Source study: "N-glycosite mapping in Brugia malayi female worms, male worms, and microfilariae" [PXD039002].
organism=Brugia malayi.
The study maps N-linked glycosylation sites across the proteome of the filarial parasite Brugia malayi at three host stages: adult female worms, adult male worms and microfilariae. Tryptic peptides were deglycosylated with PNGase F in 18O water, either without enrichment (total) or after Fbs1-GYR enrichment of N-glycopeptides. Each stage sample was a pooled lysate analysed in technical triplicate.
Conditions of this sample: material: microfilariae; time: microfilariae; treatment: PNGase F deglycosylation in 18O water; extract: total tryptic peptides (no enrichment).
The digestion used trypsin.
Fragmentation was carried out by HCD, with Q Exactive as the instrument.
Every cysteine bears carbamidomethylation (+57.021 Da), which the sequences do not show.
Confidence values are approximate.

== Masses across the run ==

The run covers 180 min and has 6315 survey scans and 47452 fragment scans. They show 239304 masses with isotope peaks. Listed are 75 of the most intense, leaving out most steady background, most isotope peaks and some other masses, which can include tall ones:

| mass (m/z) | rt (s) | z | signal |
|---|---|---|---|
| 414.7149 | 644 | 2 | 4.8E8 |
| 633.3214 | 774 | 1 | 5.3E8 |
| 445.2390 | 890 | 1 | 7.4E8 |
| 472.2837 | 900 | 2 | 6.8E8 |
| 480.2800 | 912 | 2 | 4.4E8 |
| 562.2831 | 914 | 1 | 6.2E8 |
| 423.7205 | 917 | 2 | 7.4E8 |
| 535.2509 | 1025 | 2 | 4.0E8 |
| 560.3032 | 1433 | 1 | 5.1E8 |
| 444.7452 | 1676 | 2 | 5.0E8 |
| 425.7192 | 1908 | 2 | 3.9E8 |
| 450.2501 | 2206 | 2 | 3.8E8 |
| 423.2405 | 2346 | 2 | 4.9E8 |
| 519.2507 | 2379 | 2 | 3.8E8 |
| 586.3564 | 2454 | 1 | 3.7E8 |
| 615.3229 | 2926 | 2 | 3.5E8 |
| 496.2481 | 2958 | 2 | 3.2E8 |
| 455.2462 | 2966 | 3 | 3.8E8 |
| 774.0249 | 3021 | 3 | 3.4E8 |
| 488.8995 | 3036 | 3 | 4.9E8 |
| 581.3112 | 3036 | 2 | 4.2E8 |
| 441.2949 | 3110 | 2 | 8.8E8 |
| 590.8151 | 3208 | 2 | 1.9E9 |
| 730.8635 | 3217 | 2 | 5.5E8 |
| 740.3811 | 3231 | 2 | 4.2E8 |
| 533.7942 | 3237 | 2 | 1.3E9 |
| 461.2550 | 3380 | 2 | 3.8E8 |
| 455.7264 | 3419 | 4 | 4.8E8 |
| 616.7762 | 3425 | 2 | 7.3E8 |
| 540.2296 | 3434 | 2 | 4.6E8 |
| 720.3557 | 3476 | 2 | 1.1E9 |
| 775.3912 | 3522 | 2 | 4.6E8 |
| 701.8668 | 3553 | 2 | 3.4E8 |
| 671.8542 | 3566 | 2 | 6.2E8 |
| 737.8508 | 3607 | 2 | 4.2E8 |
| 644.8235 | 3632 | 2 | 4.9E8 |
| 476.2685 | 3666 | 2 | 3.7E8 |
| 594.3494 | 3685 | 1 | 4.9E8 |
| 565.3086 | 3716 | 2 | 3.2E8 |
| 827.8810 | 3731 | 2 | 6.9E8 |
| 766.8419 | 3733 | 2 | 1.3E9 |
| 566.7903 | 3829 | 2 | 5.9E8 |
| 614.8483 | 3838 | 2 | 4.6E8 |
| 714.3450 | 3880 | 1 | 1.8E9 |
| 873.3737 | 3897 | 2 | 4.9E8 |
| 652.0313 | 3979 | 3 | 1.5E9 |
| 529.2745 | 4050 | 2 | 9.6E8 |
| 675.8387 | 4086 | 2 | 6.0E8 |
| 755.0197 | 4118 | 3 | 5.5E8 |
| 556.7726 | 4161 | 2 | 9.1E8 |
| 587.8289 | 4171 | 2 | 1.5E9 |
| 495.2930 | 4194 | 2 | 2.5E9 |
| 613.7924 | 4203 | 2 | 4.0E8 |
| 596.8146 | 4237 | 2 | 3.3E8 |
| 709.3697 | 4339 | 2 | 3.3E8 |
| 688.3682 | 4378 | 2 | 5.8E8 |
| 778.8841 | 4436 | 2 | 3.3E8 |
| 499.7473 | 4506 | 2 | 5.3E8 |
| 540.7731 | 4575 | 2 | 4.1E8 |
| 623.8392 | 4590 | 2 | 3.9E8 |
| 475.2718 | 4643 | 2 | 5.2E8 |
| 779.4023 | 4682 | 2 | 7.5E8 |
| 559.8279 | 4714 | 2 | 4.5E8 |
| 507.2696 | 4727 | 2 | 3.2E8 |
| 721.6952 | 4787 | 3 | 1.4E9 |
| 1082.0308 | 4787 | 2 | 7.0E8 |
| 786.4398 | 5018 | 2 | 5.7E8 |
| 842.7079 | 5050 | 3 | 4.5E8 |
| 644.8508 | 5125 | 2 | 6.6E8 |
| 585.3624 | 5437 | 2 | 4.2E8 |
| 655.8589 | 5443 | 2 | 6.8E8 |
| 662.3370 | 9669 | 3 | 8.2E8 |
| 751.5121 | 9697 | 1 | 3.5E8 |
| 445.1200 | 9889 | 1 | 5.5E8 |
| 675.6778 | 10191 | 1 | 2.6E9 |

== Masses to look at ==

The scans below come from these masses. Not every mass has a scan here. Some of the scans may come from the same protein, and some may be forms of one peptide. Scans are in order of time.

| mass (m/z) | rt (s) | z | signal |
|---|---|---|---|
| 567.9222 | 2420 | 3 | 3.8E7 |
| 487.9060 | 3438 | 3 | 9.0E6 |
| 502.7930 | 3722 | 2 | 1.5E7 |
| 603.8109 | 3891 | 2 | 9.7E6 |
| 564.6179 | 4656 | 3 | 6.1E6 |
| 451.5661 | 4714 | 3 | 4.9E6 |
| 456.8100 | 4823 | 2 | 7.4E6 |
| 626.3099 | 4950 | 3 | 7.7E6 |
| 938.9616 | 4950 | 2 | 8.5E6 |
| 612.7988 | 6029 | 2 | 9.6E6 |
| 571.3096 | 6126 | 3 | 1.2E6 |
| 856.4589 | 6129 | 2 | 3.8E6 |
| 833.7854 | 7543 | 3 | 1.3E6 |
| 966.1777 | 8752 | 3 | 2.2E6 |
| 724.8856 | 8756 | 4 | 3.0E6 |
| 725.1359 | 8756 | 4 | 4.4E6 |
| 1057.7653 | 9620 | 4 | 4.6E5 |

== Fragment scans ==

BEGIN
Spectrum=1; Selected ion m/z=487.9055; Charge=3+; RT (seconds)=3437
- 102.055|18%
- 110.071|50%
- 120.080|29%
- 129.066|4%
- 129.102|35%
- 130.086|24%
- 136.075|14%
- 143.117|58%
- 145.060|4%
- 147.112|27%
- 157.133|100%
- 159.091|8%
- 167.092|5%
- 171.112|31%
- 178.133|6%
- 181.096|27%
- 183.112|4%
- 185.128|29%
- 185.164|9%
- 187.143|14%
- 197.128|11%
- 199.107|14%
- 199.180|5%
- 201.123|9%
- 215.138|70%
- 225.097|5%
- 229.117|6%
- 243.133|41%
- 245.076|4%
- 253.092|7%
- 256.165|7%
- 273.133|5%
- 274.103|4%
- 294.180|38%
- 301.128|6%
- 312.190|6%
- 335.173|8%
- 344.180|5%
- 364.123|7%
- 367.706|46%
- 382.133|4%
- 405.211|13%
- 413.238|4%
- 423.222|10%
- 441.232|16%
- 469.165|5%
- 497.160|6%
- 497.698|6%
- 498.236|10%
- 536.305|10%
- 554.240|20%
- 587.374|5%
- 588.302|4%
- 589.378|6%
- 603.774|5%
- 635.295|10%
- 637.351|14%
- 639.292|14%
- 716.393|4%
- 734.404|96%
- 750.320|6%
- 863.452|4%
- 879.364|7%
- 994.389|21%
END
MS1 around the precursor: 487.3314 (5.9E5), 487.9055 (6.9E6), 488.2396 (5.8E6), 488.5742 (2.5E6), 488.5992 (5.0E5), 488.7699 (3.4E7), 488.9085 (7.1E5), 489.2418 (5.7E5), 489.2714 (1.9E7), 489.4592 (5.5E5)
Fragment assignments: 102.055 is imm. E | 110.071 is imm. H | 129.102 is y1-H2O | 130.086 is y1-NH3 | 136.075 is imm. Y | 147.112 is y1 | 157.133 is a2 | 185.128 is b2 | 256.165 is b3 | 335.173 is y3 | 364.123 is internal-EDH-H2O | 382.133 is internal-EDH | 497.160 is internal-DEDH | 497.698 is y8^2 | 498.236 is y4 | 554.240 is y9^2 | 603.774 is y10^2 | 635.295 is y5 | 639.292 is y11^2 | 750.320 is y6 | 879.364 is y7 | 994.389 is y8
Peptide matches:
1. AIAVLDEDHYGMK - 0.99
From: Lon protease homolog, mitochondrial (Bma-lonp-1, A0A0K0IZJ4)
Apparently also in the isolation window: IEPTLEFK, charge 2, m/z 488.77; its peaks: 243.133 is b2 | 294.180 is y2 | 423.222 is y3 | 441.232 is b4 | 536.305 is y4 | 637.351 is y5 | 734.404 is y6 | 863.452 is y7

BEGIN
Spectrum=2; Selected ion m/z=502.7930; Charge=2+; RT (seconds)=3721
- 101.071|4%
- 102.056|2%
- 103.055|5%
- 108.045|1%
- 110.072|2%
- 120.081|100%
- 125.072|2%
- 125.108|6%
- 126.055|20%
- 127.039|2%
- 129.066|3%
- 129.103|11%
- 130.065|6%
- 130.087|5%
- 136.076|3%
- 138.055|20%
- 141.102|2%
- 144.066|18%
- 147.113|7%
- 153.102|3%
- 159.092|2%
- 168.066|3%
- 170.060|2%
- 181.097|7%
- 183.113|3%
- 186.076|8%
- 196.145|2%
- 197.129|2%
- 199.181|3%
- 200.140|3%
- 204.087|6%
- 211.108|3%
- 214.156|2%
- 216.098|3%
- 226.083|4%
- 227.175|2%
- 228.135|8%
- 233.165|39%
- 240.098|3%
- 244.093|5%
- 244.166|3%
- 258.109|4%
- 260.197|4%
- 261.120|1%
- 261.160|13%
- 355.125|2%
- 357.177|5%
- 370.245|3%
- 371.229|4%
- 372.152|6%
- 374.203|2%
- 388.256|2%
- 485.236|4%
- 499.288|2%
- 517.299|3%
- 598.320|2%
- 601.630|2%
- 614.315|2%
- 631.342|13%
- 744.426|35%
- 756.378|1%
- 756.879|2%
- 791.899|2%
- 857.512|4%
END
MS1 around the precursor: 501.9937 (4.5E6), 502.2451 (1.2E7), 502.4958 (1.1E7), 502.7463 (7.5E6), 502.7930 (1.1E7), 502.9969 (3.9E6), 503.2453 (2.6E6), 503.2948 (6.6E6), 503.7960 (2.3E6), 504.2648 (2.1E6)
Fragment assignments: 101.071 is imm. Q | 102.056 is imm. E | 120.081 is imm. F | 129.103 is y1-H2O | 130.087 is y1-NH3 | 147.113 is y1 | 199.181 is internal-LL-CO | 200.140 is internal-LN-CO | 216.098 is internal-NE-CO | 226.083 is internal-NE-H2O | 227.175 is internal-LL | 228.135 is internal-LN | 233.165 is a2 | 240.098 is internal-EQ-H2O | 244.093 is internal-NE | 258.109 is internal-EQ | 260.197 is y2 | 261.160 is b2 | 357.177 is internal-LNE | 370.245 is y3-H2O | 371.229 is y3-NH3 | 372.152 is internal-NEQ | 388.256 is y3 | 485.236 is internal-LNEQ | 499.288 is y4-H2O | 517.299 is y4 | 614.315 is y5-NH3 | 631.342 is y5 | 744.426 is y6 | 857.512 is y7
Peptide matches:
1. FLLNEQLK - 0.99
From: Lon protease homolog, mitochondrial (Bma-lonp-1, A0A0K0IZJ4)

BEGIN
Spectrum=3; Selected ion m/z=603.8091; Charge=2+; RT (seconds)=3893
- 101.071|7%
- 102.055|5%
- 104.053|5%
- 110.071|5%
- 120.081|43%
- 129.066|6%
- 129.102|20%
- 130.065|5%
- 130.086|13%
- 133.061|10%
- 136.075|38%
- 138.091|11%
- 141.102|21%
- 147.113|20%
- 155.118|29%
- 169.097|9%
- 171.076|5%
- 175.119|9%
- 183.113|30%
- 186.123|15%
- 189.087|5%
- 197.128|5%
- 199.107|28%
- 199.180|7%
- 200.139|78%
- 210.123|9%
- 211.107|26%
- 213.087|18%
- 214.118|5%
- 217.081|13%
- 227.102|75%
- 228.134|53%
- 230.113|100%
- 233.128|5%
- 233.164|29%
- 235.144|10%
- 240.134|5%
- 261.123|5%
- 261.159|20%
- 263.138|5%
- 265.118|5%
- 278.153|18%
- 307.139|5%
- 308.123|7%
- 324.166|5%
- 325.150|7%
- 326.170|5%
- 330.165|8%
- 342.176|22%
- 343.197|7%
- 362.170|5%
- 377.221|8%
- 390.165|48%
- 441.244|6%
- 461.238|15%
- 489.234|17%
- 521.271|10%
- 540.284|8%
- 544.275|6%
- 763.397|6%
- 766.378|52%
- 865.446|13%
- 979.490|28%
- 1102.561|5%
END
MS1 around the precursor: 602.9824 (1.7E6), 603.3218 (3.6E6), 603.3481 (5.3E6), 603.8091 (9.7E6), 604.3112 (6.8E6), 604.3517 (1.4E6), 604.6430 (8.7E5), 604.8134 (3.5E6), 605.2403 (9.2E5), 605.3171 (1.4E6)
Fragment assignments: 102.055 is imm. E | 104.053 is imm. M | 129.102 is y1-H2O | 130.086 is y1-NH3 | 136.075 is imm. Y | 147.113 is y1 | 200.139 is a2 | 210.123 is b2-H2O | 211.107 is b2-NH3 | 228.134 is b2 | 261.123 is y2-NH3 | 278.153 is y2 | 324.166 is b3-H2O | 325.150 is b3-NH3 | 326.170 is internal-VPE | 342.176 is b3 | 377.221 is y3 | 390.165 is internal-PEY | 441.244 is b4 | 489.234 is internal-VPEY | 521.271 is b5-NH3 | 540.284 is y4 | 766.378 is y6 | 865.446 is y7 | 979.490 is y8
Peptide matches:
1. NLNVPEYVMK - 0.90
From: Lon protease homolog, mitochondrial (Bma-lonp-1, A0A0K0IZJ4)

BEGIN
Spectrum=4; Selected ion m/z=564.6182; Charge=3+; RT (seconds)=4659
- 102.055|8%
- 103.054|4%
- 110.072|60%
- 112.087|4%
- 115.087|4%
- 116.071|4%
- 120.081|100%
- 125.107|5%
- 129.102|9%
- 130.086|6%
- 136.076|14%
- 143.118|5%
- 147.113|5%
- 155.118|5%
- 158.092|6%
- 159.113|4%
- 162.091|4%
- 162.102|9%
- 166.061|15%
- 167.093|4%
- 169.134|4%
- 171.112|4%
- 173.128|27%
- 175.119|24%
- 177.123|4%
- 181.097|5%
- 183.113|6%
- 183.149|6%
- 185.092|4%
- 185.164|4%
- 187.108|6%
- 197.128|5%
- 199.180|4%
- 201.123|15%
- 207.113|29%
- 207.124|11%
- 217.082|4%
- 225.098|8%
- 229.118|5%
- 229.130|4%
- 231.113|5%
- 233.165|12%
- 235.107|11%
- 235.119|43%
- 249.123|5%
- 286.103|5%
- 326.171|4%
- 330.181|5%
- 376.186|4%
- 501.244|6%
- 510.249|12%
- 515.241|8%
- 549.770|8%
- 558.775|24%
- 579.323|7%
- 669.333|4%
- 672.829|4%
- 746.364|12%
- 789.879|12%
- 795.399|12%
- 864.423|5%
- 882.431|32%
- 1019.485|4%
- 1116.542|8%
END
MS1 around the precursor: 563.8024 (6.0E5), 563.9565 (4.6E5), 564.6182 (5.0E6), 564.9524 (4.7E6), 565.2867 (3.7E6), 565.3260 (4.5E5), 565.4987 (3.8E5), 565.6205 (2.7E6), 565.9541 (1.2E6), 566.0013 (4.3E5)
Fragment assignments: 102.055 is imm. E | 110.072 is imm. H | 112.087 is imm. R-NH3 | 120.081 is imm. F | 143.118 is internal-VA-CO | 158.092 is y1-NH3 | 159.113 is internal-SV-CO | 171.112 is internal-VA | 173.128 is a2 | 175.119 is y1 | 183.113 is b2-H2O | 187.108 is internal-SV | 201.123 is b2 | 207.113 is internal-SF-CO | 207.124 is internal-PH-CO | 217.082 is internal-SE | 225.098 is internal-HS | 229.118 is internal-LD | 229.130 is y2-NH3 | 235.107 is internal-SF | 235.119 is internal-PH | 326.171 is internal-LDP | 330.181 is b3-H2O | 376.186 is internal-FLD | 501.244 is y9-H2O^2 | 510.249 is y9^2 | 549.770 is y10-H2O^2 | 558.775 is y10^2 | 579.323 is y5 | 672.829 is y12^2 | 746.364 is y13^2 | 789.879 is y14^2 | 795.399 is y7 | 864.423 is y8-H2O | 882.431 is y8 | 1019.485 is y9 | 1116.542 is y10
Peptide matches:
1. LSFLDPHSSEFSVAR - 0.99
From: Lon protease homolog, mitochondrial (Bma-lonp-1, A0A0K0IZJ4)

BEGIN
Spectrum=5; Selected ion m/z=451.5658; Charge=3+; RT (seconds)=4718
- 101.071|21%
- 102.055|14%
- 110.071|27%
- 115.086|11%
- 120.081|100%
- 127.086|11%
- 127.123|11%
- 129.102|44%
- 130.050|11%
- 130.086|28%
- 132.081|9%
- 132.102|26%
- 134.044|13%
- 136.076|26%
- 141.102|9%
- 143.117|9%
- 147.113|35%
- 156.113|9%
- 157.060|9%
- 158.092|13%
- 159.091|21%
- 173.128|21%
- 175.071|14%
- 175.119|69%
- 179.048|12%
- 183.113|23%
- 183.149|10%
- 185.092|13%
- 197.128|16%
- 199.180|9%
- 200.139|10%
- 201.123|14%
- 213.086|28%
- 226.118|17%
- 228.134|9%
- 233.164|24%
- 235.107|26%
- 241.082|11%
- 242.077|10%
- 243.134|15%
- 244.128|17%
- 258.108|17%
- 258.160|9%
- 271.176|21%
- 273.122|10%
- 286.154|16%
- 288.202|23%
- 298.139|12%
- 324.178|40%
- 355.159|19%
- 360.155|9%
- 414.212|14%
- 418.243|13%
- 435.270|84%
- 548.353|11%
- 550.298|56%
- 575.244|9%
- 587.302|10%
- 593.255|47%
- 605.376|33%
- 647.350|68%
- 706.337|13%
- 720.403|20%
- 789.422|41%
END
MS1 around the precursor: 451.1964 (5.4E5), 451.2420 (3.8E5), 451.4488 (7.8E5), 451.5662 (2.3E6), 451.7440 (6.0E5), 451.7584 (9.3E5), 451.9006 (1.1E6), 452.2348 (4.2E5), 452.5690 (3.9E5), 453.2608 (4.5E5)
Fragment assignments: 120.081 is imm. F | 158.092 is y1-NH3 | 175.119 is y1 | 185.092 is internal-PD-CO | 213.086 is internal-PD | 226.118 is b2-H2O | 235.107 is internal-FS | 244.128 is b2 | 271.176 is y2-NH3 | 288.202 is y2 | 324.178 is y5^2 | 360.155 is internal-PDF | 418.243 is y3-NH3 | 435.270 is y3 | 550.298 is y4 | 575.244 is b5-H2O | 593.255 is b5 | 647.350 is y5 | 706.337 is b6
Peptide matches:
1. KDFSDLPDFIR - 0.99
From: Lon protease homolog, mitochondrial (Bma-lonp-1, A0A0K0IZJ4)

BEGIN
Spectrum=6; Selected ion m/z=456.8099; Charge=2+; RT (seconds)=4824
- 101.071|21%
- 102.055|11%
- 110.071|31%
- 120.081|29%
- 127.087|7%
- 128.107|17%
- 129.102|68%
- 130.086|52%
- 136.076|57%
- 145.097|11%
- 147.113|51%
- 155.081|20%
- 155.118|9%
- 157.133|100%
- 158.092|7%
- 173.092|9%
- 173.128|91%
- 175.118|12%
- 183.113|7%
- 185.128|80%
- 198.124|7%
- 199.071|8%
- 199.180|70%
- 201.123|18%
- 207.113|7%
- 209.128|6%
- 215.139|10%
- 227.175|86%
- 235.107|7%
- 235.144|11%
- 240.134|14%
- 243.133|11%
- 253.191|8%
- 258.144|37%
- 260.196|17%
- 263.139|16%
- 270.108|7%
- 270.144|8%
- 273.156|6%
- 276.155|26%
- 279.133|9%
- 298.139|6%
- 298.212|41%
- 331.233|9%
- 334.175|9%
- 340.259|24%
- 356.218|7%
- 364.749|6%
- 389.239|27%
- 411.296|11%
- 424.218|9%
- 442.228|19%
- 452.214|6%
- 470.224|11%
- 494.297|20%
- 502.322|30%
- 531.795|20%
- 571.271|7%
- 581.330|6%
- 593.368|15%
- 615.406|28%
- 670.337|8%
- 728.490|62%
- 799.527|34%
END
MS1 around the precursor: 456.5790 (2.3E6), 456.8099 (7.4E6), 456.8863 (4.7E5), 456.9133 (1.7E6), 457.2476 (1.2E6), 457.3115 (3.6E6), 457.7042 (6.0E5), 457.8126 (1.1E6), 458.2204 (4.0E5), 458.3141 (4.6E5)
Fragment assignments: 102.055 is imm. E | 129.102 is y1-H2O | 130.086 is y1-NH3 | 147.113 is y1 | 157.133 is a2 | 185.128 is b2 | 258.144 is y2-H2O | 276.155 is y2 | 298.212 is b3 | 340.259 is internal-LLL | 356.218 is internal-LIE | 364.749 is y6^2 | 389.239 is y3 | 411.296 is b4 | 502.322 is y4 | 615.406 is y5 | 728.490 is y6 | 799.527 is y7
Peptide matches:
1. LALLLIEK - 0.99
From: Lon protease homolog, mitochondrial (Bma-lonp-1, A0A0K0IZJ4)

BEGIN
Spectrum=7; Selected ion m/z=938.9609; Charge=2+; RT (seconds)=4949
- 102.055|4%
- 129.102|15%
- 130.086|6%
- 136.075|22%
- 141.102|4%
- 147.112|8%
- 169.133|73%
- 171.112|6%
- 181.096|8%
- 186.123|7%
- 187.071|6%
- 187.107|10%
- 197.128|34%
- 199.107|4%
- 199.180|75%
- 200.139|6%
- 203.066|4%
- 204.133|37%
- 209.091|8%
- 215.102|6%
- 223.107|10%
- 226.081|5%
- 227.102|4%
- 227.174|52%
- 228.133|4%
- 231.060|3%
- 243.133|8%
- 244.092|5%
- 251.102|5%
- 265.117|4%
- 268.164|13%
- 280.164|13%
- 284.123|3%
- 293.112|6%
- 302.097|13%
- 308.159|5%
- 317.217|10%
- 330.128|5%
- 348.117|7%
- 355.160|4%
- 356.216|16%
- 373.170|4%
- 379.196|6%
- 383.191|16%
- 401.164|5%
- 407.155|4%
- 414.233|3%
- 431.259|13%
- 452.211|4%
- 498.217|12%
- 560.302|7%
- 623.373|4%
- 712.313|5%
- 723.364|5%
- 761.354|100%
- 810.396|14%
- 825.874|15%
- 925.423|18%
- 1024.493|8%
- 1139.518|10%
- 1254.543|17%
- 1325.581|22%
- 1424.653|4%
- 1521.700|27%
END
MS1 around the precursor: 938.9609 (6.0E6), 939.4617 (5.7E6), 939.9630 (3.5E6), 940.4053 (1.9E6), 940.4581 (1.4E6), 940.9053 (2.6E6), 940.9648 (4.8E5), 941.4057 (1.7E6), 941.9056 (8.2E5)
Fragment assignments: 102.055 is imm. E | 129.102 is y1-H2O | 130.086 is y1-NH3 | 136.075 is imm. Y | 147.112 is y1 | 169.133 is internal-PV-CO | 171.112 is internal-VA | 186.123 is y2-H2O | 187.071 is internal-AD | 187.107 is y2-NH3 | 197.128 is internal-PV | 199.107 is internal-EP-CO | 199.180 is a2 | 200.139 is internal-NI-CO | 203.066 is internal-DS | 204.133 is y2 | 209.091 is internal-EP-H2O | 215.102 is internal-DV | 223.107 is internal-SY-CO | 226.081 is internal-EN-H2O | 227.102 is internal-EP | 227.174 is b2 | 228.133 is internal-NI | 231.060 is internal-DD | 243.133 is internal-LE | 244.092 is internal-EN | 251.102 is internal-SY | 265.117 is internal-YE-CO | 268.164 is internal-PVA | 293.112 is internal-YE | 302.097 is internal-ADD | 317.217 is y3 | 330.128 is internal-DDV | 356.216 is b3 | 383.191 is internal-PVAD | 401.164 is internal-VADD | 407.155 is internal-YEN | 414.233 is y4-NH3 | 431.259 is y4 | 498.217 is internal-PVADD | 560.302 is y5 | 623.373 is b6 | 723.364 is y6 | 761.354 is y14^2 | 810.396 is y7 | 825.874 is y15^2 | 925.423 is y8 | 1024.493 is y9 | 1139.518 is y10 | 1254.543 is y11 | 1325.581 is y12 | 1424.653 is y13 | 1521.700 is y14
Peptide matches:
1. ILEPVADDVDSYENIGK - 0.99
From: Lon protease homolog, mitochondrial (Bma-lonp-1, A0A0K0IZJ4)

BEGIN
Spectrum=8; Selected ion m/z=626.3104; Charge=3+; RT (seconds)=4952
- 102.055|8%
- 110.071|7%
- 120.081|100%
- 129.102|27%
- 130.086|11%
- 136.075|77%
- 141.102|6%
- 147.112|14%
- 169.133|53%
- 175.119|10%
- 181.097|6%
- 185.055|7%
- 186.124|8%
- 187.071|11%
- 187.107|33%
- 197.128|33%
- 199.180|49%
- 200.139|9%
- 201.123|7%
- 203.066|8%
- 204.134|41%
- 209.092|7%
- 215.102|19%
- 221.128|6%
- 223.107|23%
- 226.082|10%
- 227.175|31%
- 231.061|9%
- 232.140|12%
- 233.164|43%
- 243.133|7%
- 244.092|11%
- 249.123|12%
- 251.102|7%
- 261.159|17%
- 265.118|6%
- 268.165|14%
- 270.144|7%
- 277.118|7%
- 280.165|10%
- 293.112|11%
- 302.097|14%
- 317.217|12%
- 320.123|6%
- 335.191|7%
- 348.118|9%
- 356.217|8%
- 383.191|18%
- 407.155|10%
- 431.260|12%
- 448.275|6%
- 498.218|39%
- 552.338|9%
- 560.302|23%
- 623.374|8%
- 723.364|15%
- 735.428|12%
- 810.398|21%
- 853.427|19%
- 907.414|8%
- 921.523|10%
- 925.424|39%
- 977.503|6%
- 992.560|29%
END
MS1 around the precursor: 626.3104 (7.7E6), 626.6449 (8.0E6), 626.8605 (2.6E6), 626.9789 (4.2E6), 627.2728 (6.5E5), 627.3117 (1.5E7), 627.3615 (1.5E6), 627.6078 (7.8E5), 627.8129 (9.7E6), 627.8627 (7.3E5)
The same neutral mass as scan 7, at another charge and at about the same time. Recurring here: that scan's y1, y2, y3, y4, y5, y6, y7 and y8.
Fragment assignments: 102.055 is imm. E | 129.102 is y1-H2O | 130.086 is y1-NH3 | 136.075 is imm. Y | 147.112 is y1 | 186.124 is y2-H2O | 187.107 is y2-NH3 | 199.180 is a2 | 204.134 is y2 | 227.175 is b2 | 268.165 is internal-PVA | 302.097 is internal-ADD | 317.217 is y3 | 356.217 is b3 | 383.191 is internal-PVAD | 407.155 is internal-YEN | 431.260 is y4 | 498.218 is internal-PVADD | 552.338 is b5 | 560.302 is y5 | 623.374 is b6 | 723.364 is y6 | 810.398 is y7 | 853.427 is b8 | 907.414 is y8-H2O | 925.424 is y8
Peptide matches:
1. ILEPVADDVDSYENIGK - 0.99
From: Lon protease homolog, mitochondrial (Bma-lonp-1, A0A0K0IZJ4)

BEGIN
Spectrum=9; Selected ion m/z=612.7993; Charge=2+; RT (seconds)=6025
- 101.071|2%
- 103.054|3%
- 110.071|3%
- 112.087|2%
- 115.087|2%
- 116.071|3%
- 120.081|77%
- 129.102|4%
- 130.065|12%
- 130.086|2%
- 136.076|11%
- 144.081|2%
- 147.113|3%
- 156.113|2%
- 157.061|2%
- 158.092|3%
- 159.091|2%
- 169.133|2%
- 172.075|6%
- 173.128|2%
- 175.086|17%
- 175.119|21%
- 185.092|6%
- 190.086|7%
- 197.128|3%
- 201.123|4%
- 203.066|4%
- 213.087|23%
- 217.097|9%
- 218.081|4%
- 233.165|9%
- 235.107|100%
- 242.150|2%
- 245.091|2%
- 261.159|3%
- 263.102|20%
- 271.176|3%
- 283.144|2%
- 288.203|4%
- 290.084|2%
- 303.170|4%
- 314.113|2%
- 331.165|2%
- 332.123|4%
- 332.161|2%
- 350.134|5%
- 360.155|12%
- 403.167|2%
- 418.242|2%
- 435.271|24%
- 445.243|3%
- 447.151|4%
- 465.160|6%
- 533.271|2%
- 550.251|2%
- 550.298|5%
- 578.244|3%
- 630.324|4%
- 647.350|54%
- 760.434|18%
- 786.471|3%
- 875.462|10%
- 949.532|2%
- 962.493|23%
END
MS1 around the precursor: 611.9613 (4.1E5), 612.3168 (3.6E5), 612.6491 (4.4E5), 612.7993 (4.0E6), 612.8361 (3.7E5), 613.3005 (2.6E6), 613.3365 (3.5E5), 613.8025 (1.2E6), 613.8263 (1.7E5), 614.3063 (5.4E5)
Against scan 5, this peptide measures about 128.09 Da lighter. Shared peaks include scan 5's y1, y2, y3, y4 and y5. Shifted by that mass: scan 5's b5 to 465.160 (b4 here), b6 to 578.244 (b5 here).
Fragment assignments: 112.087 is imm. R-NH3 | 120.081 is imm. F | 158.092 is y1-NH3 | 175.119 is y1 | 185.092 is internal-PD-CO | 203.066 is internal-SD | 213.087 is internal-PD | 233.165 is internal-FI-CO | 235.107 is a2 | 245.091 is b2-H2O | 261.159 is internal-FI | 263.102 is b2 | 271.176 is y2-NH3 | 288.203 is y2 | 332.123 is b3-H2O | 350.134 is b3 | 360.155 is internal-PDF | 418.242 is y3-NH3 | 435.271 is y3 | 447.151 is b4-H2O | 465.160 is b4 | 533.271 is y4-NH3 | 550.251 is a5 | 550.298 is y4 | 578.244 is b5 | 630.324 is y5-NH3 | 647.350 is y5 | 760.434 is y6 | 875.462 is y7 | 962.493 is y8
Peptide matches:
1. DFSDLPDFIR - 0.99
From: Lon protease homolog, mitochondrial (Bma-lonp-1, A0A0K0IZJ4)

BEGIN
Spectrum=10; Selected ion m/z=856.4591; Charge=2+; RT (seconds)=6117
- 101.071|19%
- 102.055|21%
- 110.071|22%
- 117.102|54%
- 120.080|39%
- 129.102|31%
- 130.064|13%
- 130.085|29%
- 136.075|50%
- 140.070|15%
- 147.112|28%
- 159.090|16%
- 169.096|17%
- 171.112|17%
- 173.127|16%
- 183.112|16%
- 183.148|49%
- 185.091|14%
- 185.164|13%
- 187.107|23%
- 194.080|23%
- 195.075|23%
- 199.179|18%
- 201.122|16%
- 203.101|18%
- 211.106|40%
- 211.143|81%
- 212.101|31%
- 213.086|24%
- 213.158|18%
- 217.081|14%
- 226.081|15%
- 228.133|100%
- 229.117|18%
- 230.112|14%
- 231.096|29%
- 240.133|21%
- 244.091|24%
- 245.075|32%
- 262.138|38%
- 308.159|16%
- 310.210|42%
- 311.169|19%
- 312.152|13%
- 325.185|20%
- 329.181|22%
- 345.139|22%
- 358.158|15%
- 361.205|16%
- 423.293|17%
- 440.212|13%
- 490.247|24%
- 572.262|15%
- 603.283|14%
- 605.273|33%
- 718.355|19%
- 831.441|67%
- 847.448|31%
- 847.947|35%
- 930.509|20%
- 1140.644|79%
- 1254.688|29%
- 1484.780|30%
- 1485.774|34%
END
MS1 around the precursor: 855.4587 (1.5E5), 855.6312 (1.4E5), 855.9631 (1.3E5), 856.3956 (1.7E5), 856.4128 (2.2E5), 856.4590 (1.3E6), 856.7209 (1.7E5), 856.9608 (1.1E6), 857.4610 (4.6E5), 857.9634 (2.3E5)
Fragment assignments: 101.071 is imm. Q | 102.055 is imm. E | 129.102 is y1-H2O | 130.085 is y1-NH3 | 147.112 is y1 | 183.148 is internal-PL-CO | 185.164 is internal-LV-CO | 201.122 is internal-ID-CO | 203.101 is internal-TE-CO | 211.106 is b2-NH3 | 211.143 is internal-PL | 212.101 is internal-NP | 213.086 is internal-TE-H2O | 213.158 is internal-LV | 217.081 is internal-DE-CO | 226.081 is internal-EN-H2O | 228.133 is b2 | 229.117 is internal-ID | 230.112 is internal-QT | 231.096 is internal-TE | 244.091 is internal-EN | 245.075 is internal-DE | 262.138 is y2 | 310.210 is internal-PLV | 311.169 is b3-H2O | 312.152 is b3-NH3 | 325.185 is internal-NPL | 329.181 is b3 | 345.139 is internal-TEN | 358.158 is internal-IDE | 361.205 is y3 | 423.293 is internal-PLVL | 440.212 is b4-H2O | 490.247 is y4 | 572.262 is b5 | 605.273 is y5 | 718.355 is y6 | 831.441 is y7 | 847.448 is precursor-H2O^2 | 847.947 is precursor-NH3^2 | 930.509 is y8 | 1140.644 is y10 | 1254.688 is y11 | 1484.780 is y13 | 1485.774 is y13 isotope
Peptide matches:
1. VQTENPLVLIDEVDK - 0.99
From: Lon protease homolog, mitochondrial (Bma-lonp-1, A0A0K0IZJ4)

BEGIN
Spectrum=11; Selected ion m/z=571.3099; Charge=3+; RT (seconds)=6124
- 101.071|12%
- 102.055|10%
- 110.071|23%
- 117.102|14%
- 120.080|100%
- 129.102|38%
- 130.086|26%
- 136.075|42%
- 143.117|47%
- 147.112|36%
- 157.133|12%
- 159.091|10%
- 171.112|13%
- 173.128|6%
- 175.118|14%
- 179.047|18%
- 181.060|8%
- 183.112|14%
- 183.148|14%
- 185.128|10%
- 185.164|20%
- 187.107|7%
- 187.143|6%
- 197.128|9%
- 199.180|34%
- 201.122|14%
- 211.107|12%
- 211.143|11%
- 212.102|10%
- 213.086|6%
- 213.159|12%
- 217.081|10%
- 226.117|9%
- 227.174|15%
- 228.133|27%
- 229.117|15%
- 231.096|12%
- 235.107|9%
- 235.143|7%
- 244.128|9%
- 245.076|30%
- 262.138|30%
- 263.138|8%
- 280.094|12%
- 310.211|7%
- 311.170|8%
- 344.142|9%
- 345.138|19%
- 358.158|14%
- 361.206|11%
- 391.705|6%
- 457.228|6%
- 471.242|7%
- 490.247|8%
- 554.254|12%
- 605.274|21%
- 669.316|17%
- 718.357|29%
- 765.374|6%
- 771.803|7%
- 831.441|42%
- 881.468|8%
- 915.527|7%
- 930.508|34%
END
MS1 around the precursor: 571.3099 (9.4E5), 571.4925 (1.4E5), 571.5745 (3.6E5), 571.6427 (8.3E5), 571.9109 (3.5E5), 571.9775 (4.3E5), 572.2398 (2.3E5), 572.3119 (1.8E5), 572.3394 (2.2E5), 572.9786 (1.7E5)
Same neutral mass as scan 10, in a different charge state and at about the same time. Shared peaks include that scan's y1, y2, y3, y4, y5, y6, y7 and y8.
Fragment assignments: 101.071 is imm. Q | 102.055 is imm. E | 129.102 is y1-H2O | 130.086 is y1-NH3 | 147.112 is y1 | 211.107 is b2-NH3 | 228.133 is b2 | 244.128 is y2-H2O | 262.138 is y2 | 310.211 is internal-PLV | 311.170 is b3-H2O | 344.142 is internal-DEV | 345.138 is internal-TEN | 358.158 is internal-IDE | 361.206 is y3 | 457.228 is internal-IDEV | 471.242 is internal-LIDE | 490.247 is y4 | 554.254 is b5-H2O | 605.274 is y5 | 669.316 is b6 | 718.357 is y6 | 765.374 is b7-NH3 | 831.441 is y7 | 881.468 is b8 | 930.508 is y8
Peptide matches:
1. VQTENPLVLIDEVDK - 0.99
From: Lon protease homolog, mitochondrial (Bma-lonp-1, A0A0K0IZJ4)

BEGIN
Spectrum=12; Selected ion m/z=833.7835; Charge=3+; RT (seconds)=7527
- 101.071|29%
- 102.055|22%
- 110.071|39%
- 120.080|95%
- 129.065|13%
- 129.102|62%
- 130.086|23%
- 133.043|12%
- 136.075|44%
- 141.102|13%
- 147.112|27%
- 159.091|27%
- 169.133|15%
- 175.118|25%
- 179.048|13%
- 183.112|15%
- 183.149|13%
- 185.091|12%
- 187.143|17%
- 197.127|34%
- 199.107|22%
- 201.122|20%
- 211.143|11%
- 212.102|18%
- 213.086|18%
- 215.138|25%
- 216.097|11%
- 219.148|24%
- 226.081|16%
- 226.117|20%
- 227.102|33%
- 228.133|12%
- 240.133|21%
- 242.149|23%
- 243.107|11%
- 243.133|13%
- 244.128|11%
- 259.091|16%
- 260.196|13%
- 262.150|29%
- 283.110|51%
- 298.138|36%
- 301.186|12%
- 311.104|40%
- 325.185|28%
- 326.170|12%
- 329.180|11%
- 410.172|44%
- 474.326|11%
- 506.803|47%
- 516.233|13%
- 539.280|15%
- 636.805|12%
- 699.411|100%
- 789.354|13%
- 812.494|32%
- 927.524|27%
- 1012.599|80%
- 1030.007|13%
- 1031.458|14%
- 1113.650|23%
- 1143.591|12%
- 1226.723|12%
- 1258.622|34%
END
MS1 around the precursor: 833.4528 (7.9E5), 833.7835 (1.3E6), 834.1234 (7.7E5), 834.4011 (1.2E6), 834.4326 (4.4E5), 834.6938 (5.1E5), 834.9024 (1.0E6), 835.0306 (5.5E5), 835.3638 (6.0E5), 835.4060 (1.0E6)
Fragment assignments: 101.071 is imm. Q | 102.055 is imm. E | 129.102 is y1-H2O | 130.086 is y1-NH3 | 147.112 is y1 | 187.143 is y3^2 | 226.117 is b2-H2O | 227.102 is b2-NH3 | 244.128 is b2 | 260.196 is y2 | 298.138 is internal-PEA | 474.326 is y4 | 506.803 is y9^2 | 516.233 is b9^2 | 539.280 is internal-PEALQ | 636.805 is b11^2 | 789.354 is b7 | 1012.599 is y9 | 1031.458 is b9 | 1113.650 is y10 | 1226.723 is y11
Peptide matches:
1. KDSSLEENQLQITPEALQTLIK isolated at M+1 - 0.90
From: Lon protease homolog, mitochondrial (Bma-lonp-1, A0A0K0IZJ4)

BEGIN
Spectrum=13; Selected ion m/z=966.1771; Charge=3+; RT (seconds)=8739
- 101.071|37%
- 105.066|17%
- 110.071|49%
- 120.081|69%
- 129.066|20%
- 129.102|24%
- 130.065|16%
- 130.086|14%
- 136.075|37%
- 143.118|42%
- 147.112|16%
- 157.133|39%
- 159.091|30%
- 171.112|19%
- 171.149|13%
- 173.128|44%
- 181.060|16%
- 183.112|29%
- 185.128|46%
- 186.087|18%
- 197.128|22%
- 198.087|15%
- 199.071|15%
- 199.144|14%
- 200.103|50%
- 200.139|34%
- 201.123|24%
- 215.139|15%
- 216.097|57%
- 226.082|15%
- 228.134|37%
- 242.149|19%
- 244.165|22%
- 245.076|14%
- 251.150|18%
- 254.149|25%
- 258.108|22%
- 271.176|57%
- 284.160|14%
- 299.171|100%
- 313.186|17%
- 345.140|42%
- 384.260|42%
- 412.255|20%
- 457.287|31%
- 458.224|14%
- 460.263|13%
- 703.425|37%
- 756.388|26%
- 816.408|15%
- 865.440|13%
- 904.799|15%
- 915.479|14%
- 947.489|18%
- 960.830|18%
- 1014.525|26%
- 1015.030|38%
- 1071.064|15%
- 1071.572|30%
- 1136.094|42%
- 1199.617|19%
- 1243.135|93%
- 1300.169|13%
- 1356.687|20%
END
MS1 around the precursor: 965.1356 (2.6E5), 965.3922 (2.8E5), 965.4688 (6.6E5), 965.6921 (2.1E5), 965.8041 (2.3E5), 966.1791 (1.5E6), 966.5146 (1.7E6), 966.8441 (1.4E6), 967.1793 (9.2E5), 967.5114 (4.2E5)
Fragment assignments: 101.071 is imm. Q | 120.081 is imm. F | 129.102 is y1-H2O | 130.086 is y1-NH3 | 147.112 is y1 | 157.133 is a2 | 185.128 is b2 | 186.087 is internal-AGG | 228.134 is internal-GGI | 242.149 is b3 | 244.165 is y2 | 271.176 is a4 | 299.171 is b4 | 313.186 is internal-IAQ | 345.140 is internal-SQE | 384.260 is a5 | 412.255 is b5 | 457.287 is y4 | 458.224 is internal-ISQE | 460.263 is internal-FVGR | 703.425 is y6 | 756.388 is b8 | 865.440 is y15^2 | 904.799 is y25^3 | 947.489 is y8 | 1014.525 is y18^2 | 1015.030 is y18^2 isotope | 1071.064 is y19^2 | 1071.572 is y19^2 isotope | 1199.617 is y21^2 | 1243.135 is y22^2 | 1356.687 is y25^2
Peptide matches:
1. IAGGISQEIAQVVVDNQNIEDFVGRPK - 0.99
From: Lon protease homolog, mitochondrial (Bma-lonp-1, A0A0K0IZJ4)

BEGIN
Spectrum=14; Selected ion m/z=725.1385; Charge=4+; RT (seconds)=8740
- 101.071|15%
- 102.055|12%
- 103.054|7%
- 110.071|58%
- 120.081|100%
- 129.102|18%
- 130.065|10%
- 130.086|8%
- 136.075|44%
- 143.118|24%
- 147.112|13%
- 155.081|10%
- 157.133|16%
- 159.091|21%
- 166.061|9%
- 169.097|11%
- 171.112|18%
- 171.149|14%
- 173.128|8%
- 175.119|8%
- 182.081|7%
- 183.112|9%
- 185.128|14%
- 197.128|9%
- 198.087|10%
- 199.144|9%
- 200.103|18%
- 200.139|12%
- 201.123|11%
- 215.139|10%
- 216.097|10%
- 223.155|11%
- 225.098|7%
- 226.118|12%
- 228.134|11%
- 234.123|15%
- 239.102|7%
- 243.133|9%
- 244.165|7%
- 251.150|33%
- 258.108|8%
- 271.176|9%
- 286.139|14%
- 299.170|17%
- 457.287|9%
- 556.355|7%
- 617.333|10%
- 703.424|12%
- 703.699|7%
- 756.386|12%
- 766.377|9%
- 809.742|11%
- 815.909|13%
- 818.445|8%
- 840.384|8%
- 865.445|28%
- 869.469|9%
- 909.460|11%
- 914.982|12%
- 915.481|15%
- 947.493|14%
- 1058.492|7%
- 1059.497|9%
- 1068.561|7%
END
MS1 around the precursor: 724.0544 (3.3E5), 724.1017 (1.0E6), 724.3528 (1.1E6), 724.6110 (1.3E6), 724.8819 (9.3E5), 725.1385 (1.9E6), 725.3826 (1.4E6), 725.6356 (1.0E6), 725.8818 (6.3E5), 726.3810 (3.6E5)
Fragment assignments: 101.071 is imm. Q | 102.055 is imm. E | 120.081 is imm. F | 129.102 is y1-H2O | 130.086 is y1-NH3 | 147.112 is y1 | 157.133 is a2 | 185.128 is b2 | 228.134 is internal-GGI | 244.165 is y2 | 271.176 is a4 | 299.170 is b4 | 457.287 is y4 | 556.355 is y5 | 703.424 is y6 | 756.386 is b8 | 766.377 is y13^2 | 815.909 is y14^2 | 818.445 is y7 | 865.445 is y15^2 | 869.469 is b9 | 914.982 is y16^2 | 915.481 is y16^2 isotope | 947.493 is y8 | 1068.561 is b11
Peptide matches:
1. IAGGISQEIAQVVVDNQNIEDFVGRPK isolated at M+1 - 0.99
From: Lon protease homolog, mitochondrial (Bma-lonp-1, A0A0K0IZJ4)

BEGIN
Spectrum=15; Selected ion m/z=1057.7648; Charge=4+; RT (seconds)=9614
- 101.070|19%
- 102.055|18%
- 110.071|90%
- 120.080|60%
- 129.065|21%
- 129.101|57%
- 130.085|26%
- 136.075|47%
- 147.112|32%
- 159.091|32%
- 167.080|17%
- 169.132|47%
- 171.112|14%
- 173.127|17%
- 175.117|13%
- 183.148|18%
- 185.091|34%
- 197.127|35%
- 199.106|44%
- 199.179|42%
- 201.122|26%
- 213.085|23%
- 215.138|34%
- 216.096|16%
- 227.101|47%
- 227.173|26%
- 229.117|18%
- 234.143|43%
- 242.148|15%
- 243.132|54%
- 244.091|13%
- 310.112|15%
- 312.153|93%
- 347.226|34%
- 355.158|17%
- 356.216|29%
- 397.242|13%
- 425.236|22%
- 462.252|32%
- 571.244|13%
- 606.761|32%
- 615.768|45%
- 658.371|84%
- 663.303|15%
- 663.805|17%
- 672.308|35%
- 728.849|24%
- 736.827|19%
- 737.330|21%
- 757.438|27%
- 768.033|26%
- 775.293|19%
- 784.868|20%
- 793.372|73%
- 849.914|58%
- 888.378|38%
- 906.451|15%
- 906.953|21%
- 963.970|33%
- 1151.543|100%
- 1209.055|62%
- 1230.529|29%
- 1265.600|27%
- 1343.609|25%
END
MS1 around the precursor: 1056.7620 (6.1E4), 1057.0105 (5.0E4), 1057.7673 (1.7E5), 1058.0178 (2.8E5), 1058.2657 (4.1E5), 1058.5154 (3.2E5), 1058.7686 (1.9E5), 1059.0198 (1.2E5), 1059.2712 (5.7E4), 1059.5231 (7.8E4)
Fragment assignments: 101.070 is imm. Q | 102.055 is imm. E | 110.071 is imm. H | 120.080 is imm. F | 129.101 is y1-H2O | 130.085 is y1-NH3 | 136.075 is imm. Y | 147.112 is y1 | 167.080 is internal-PS-H2O | 169.132 is internal-VP-CO | 171.112 is b2 | 173.127 is internal-LS-CO | 185.091 is internal-PS | 197.127 is internal-VP | 199.106 is internal-PE-CO | 199.179 is internal-LL-CO | 201.122 is internal-LS | 213.085 is internal-DP | 215.138 is internal-LE-CO | 216.096 is internal-NT | 227.101 is internal-PE | 227.173 is internal-LL | 229.117 is internal-LD | 234.143 is y2 | 243.132 is internal-LE | 310.112 is internal-HGD | 312.153 is internal-DVP | 347.226 is y3 | 355.158 is internal-PEQ | 356.216 is internal-LLE | 425.236 is internal-LDVP | 462.252 is y4 | 571.244 is b12-H2O^2 | 606.761 is b13-H2O^2 | 615.768 is b13^2 | 658.371 is y6 | 663.303 is b14-H2O^2 | 663.805 is b14-H2O^2 isotope | 672.308 is b14^2 | 728.849 is b15^2 | 757.438 is y7 | 768.033 is y20^3 | 793.372 is b16^2 | 849.914 is b17^2 | 888.378 is b9 | 906.451 is b18^2 | 906.953 is b18^2 isotope | 963.970 is b19^2 | 1151.543 is y20^2 | 1209.055 is y21^2 | 1230.529 is b13 | 1265.600 is y22^2 | 1343.609 is b14
Peptide matches:
1. IGGTSYHGDPSSALLELLDPEQNTNFSDHFLDVPVDLSK - 0.90
From: Lon protease homolog, mitochondrial (Bma-lonp-1, A0A0K0IZJ4)

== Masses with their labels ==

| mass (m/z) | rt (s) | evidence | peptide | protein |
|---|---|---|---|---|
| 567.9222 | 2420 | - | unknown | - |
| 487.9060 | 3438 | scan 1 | AIAVLDEDHYGMK | Bma-lonp-1 |
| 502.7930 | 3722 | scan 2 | FLLNEQLK | Bma-lonp-1 |
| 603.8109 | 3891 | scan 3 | NLNVPEYVMK | Bma-lonp-1 |
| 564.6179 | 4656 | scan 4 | LSFLDPHSSEFSVAR | Bma-lonp-1 |
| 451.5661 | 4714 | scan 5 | KDFSDLPDFIR | Bma-lonp-1 |
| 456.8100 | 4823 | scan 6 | LALLLIEK | Bma-lonp-1 |
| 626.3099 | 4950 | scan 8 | ILEPVADDVDSYENIGK | Bma-lonp-1 |
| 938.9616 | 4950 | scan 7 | ILEPVADDVDSYENIGK | Bma-lonp-1 |
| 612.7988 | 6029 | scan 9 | DFSDLPDFIR | Bma-lonp-1 |
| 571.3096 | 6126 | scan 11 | VQTENPLVLIDEVDK | Bma-lonp-1 |
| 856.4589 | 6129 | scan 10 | VQTENPLVLIDEVDK | Bma-lonp-1 |
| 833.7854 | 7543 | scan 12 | KDSSLEENQLQITPEALQTLIK isolated at M+1 | Bma-lonp-1 |
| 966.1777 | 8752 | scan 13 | IAGGISQEIAQVVVDNQNIEDFVGRPK | Bma-lonp-1 |
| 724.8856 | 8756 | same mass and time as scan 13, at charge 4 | IAGGISQEIAQVVVDNQNIEDFVGRPK | Bma-lonp-1 |
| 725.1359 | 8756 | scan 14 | IAGGISQEIAQVVVDNQNIEDFVGRPK isolated at M+1 | Bma-lonp-1 |
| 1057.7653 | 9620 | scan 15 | IGGTSYHGDPSSALLELLDPEQNTNFSDHFLDVPVDLSK | Bma-lonp-1 |

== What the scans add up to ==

- Scans 1, 2, 3, 4, 5, 6, 7, 8, 9, 10, 11, 12, 13, 14 and 15: 12 peptides of Lon protease homolog, mitochondrial (Bma-lonp-1, A0A0K0IZJ4). These scans cover residues 209-225, 346-353, 379-386, 412-421, 430-444, 468-480, 565-618, 666-687, 713-739 and 935-945 of its 966 residues.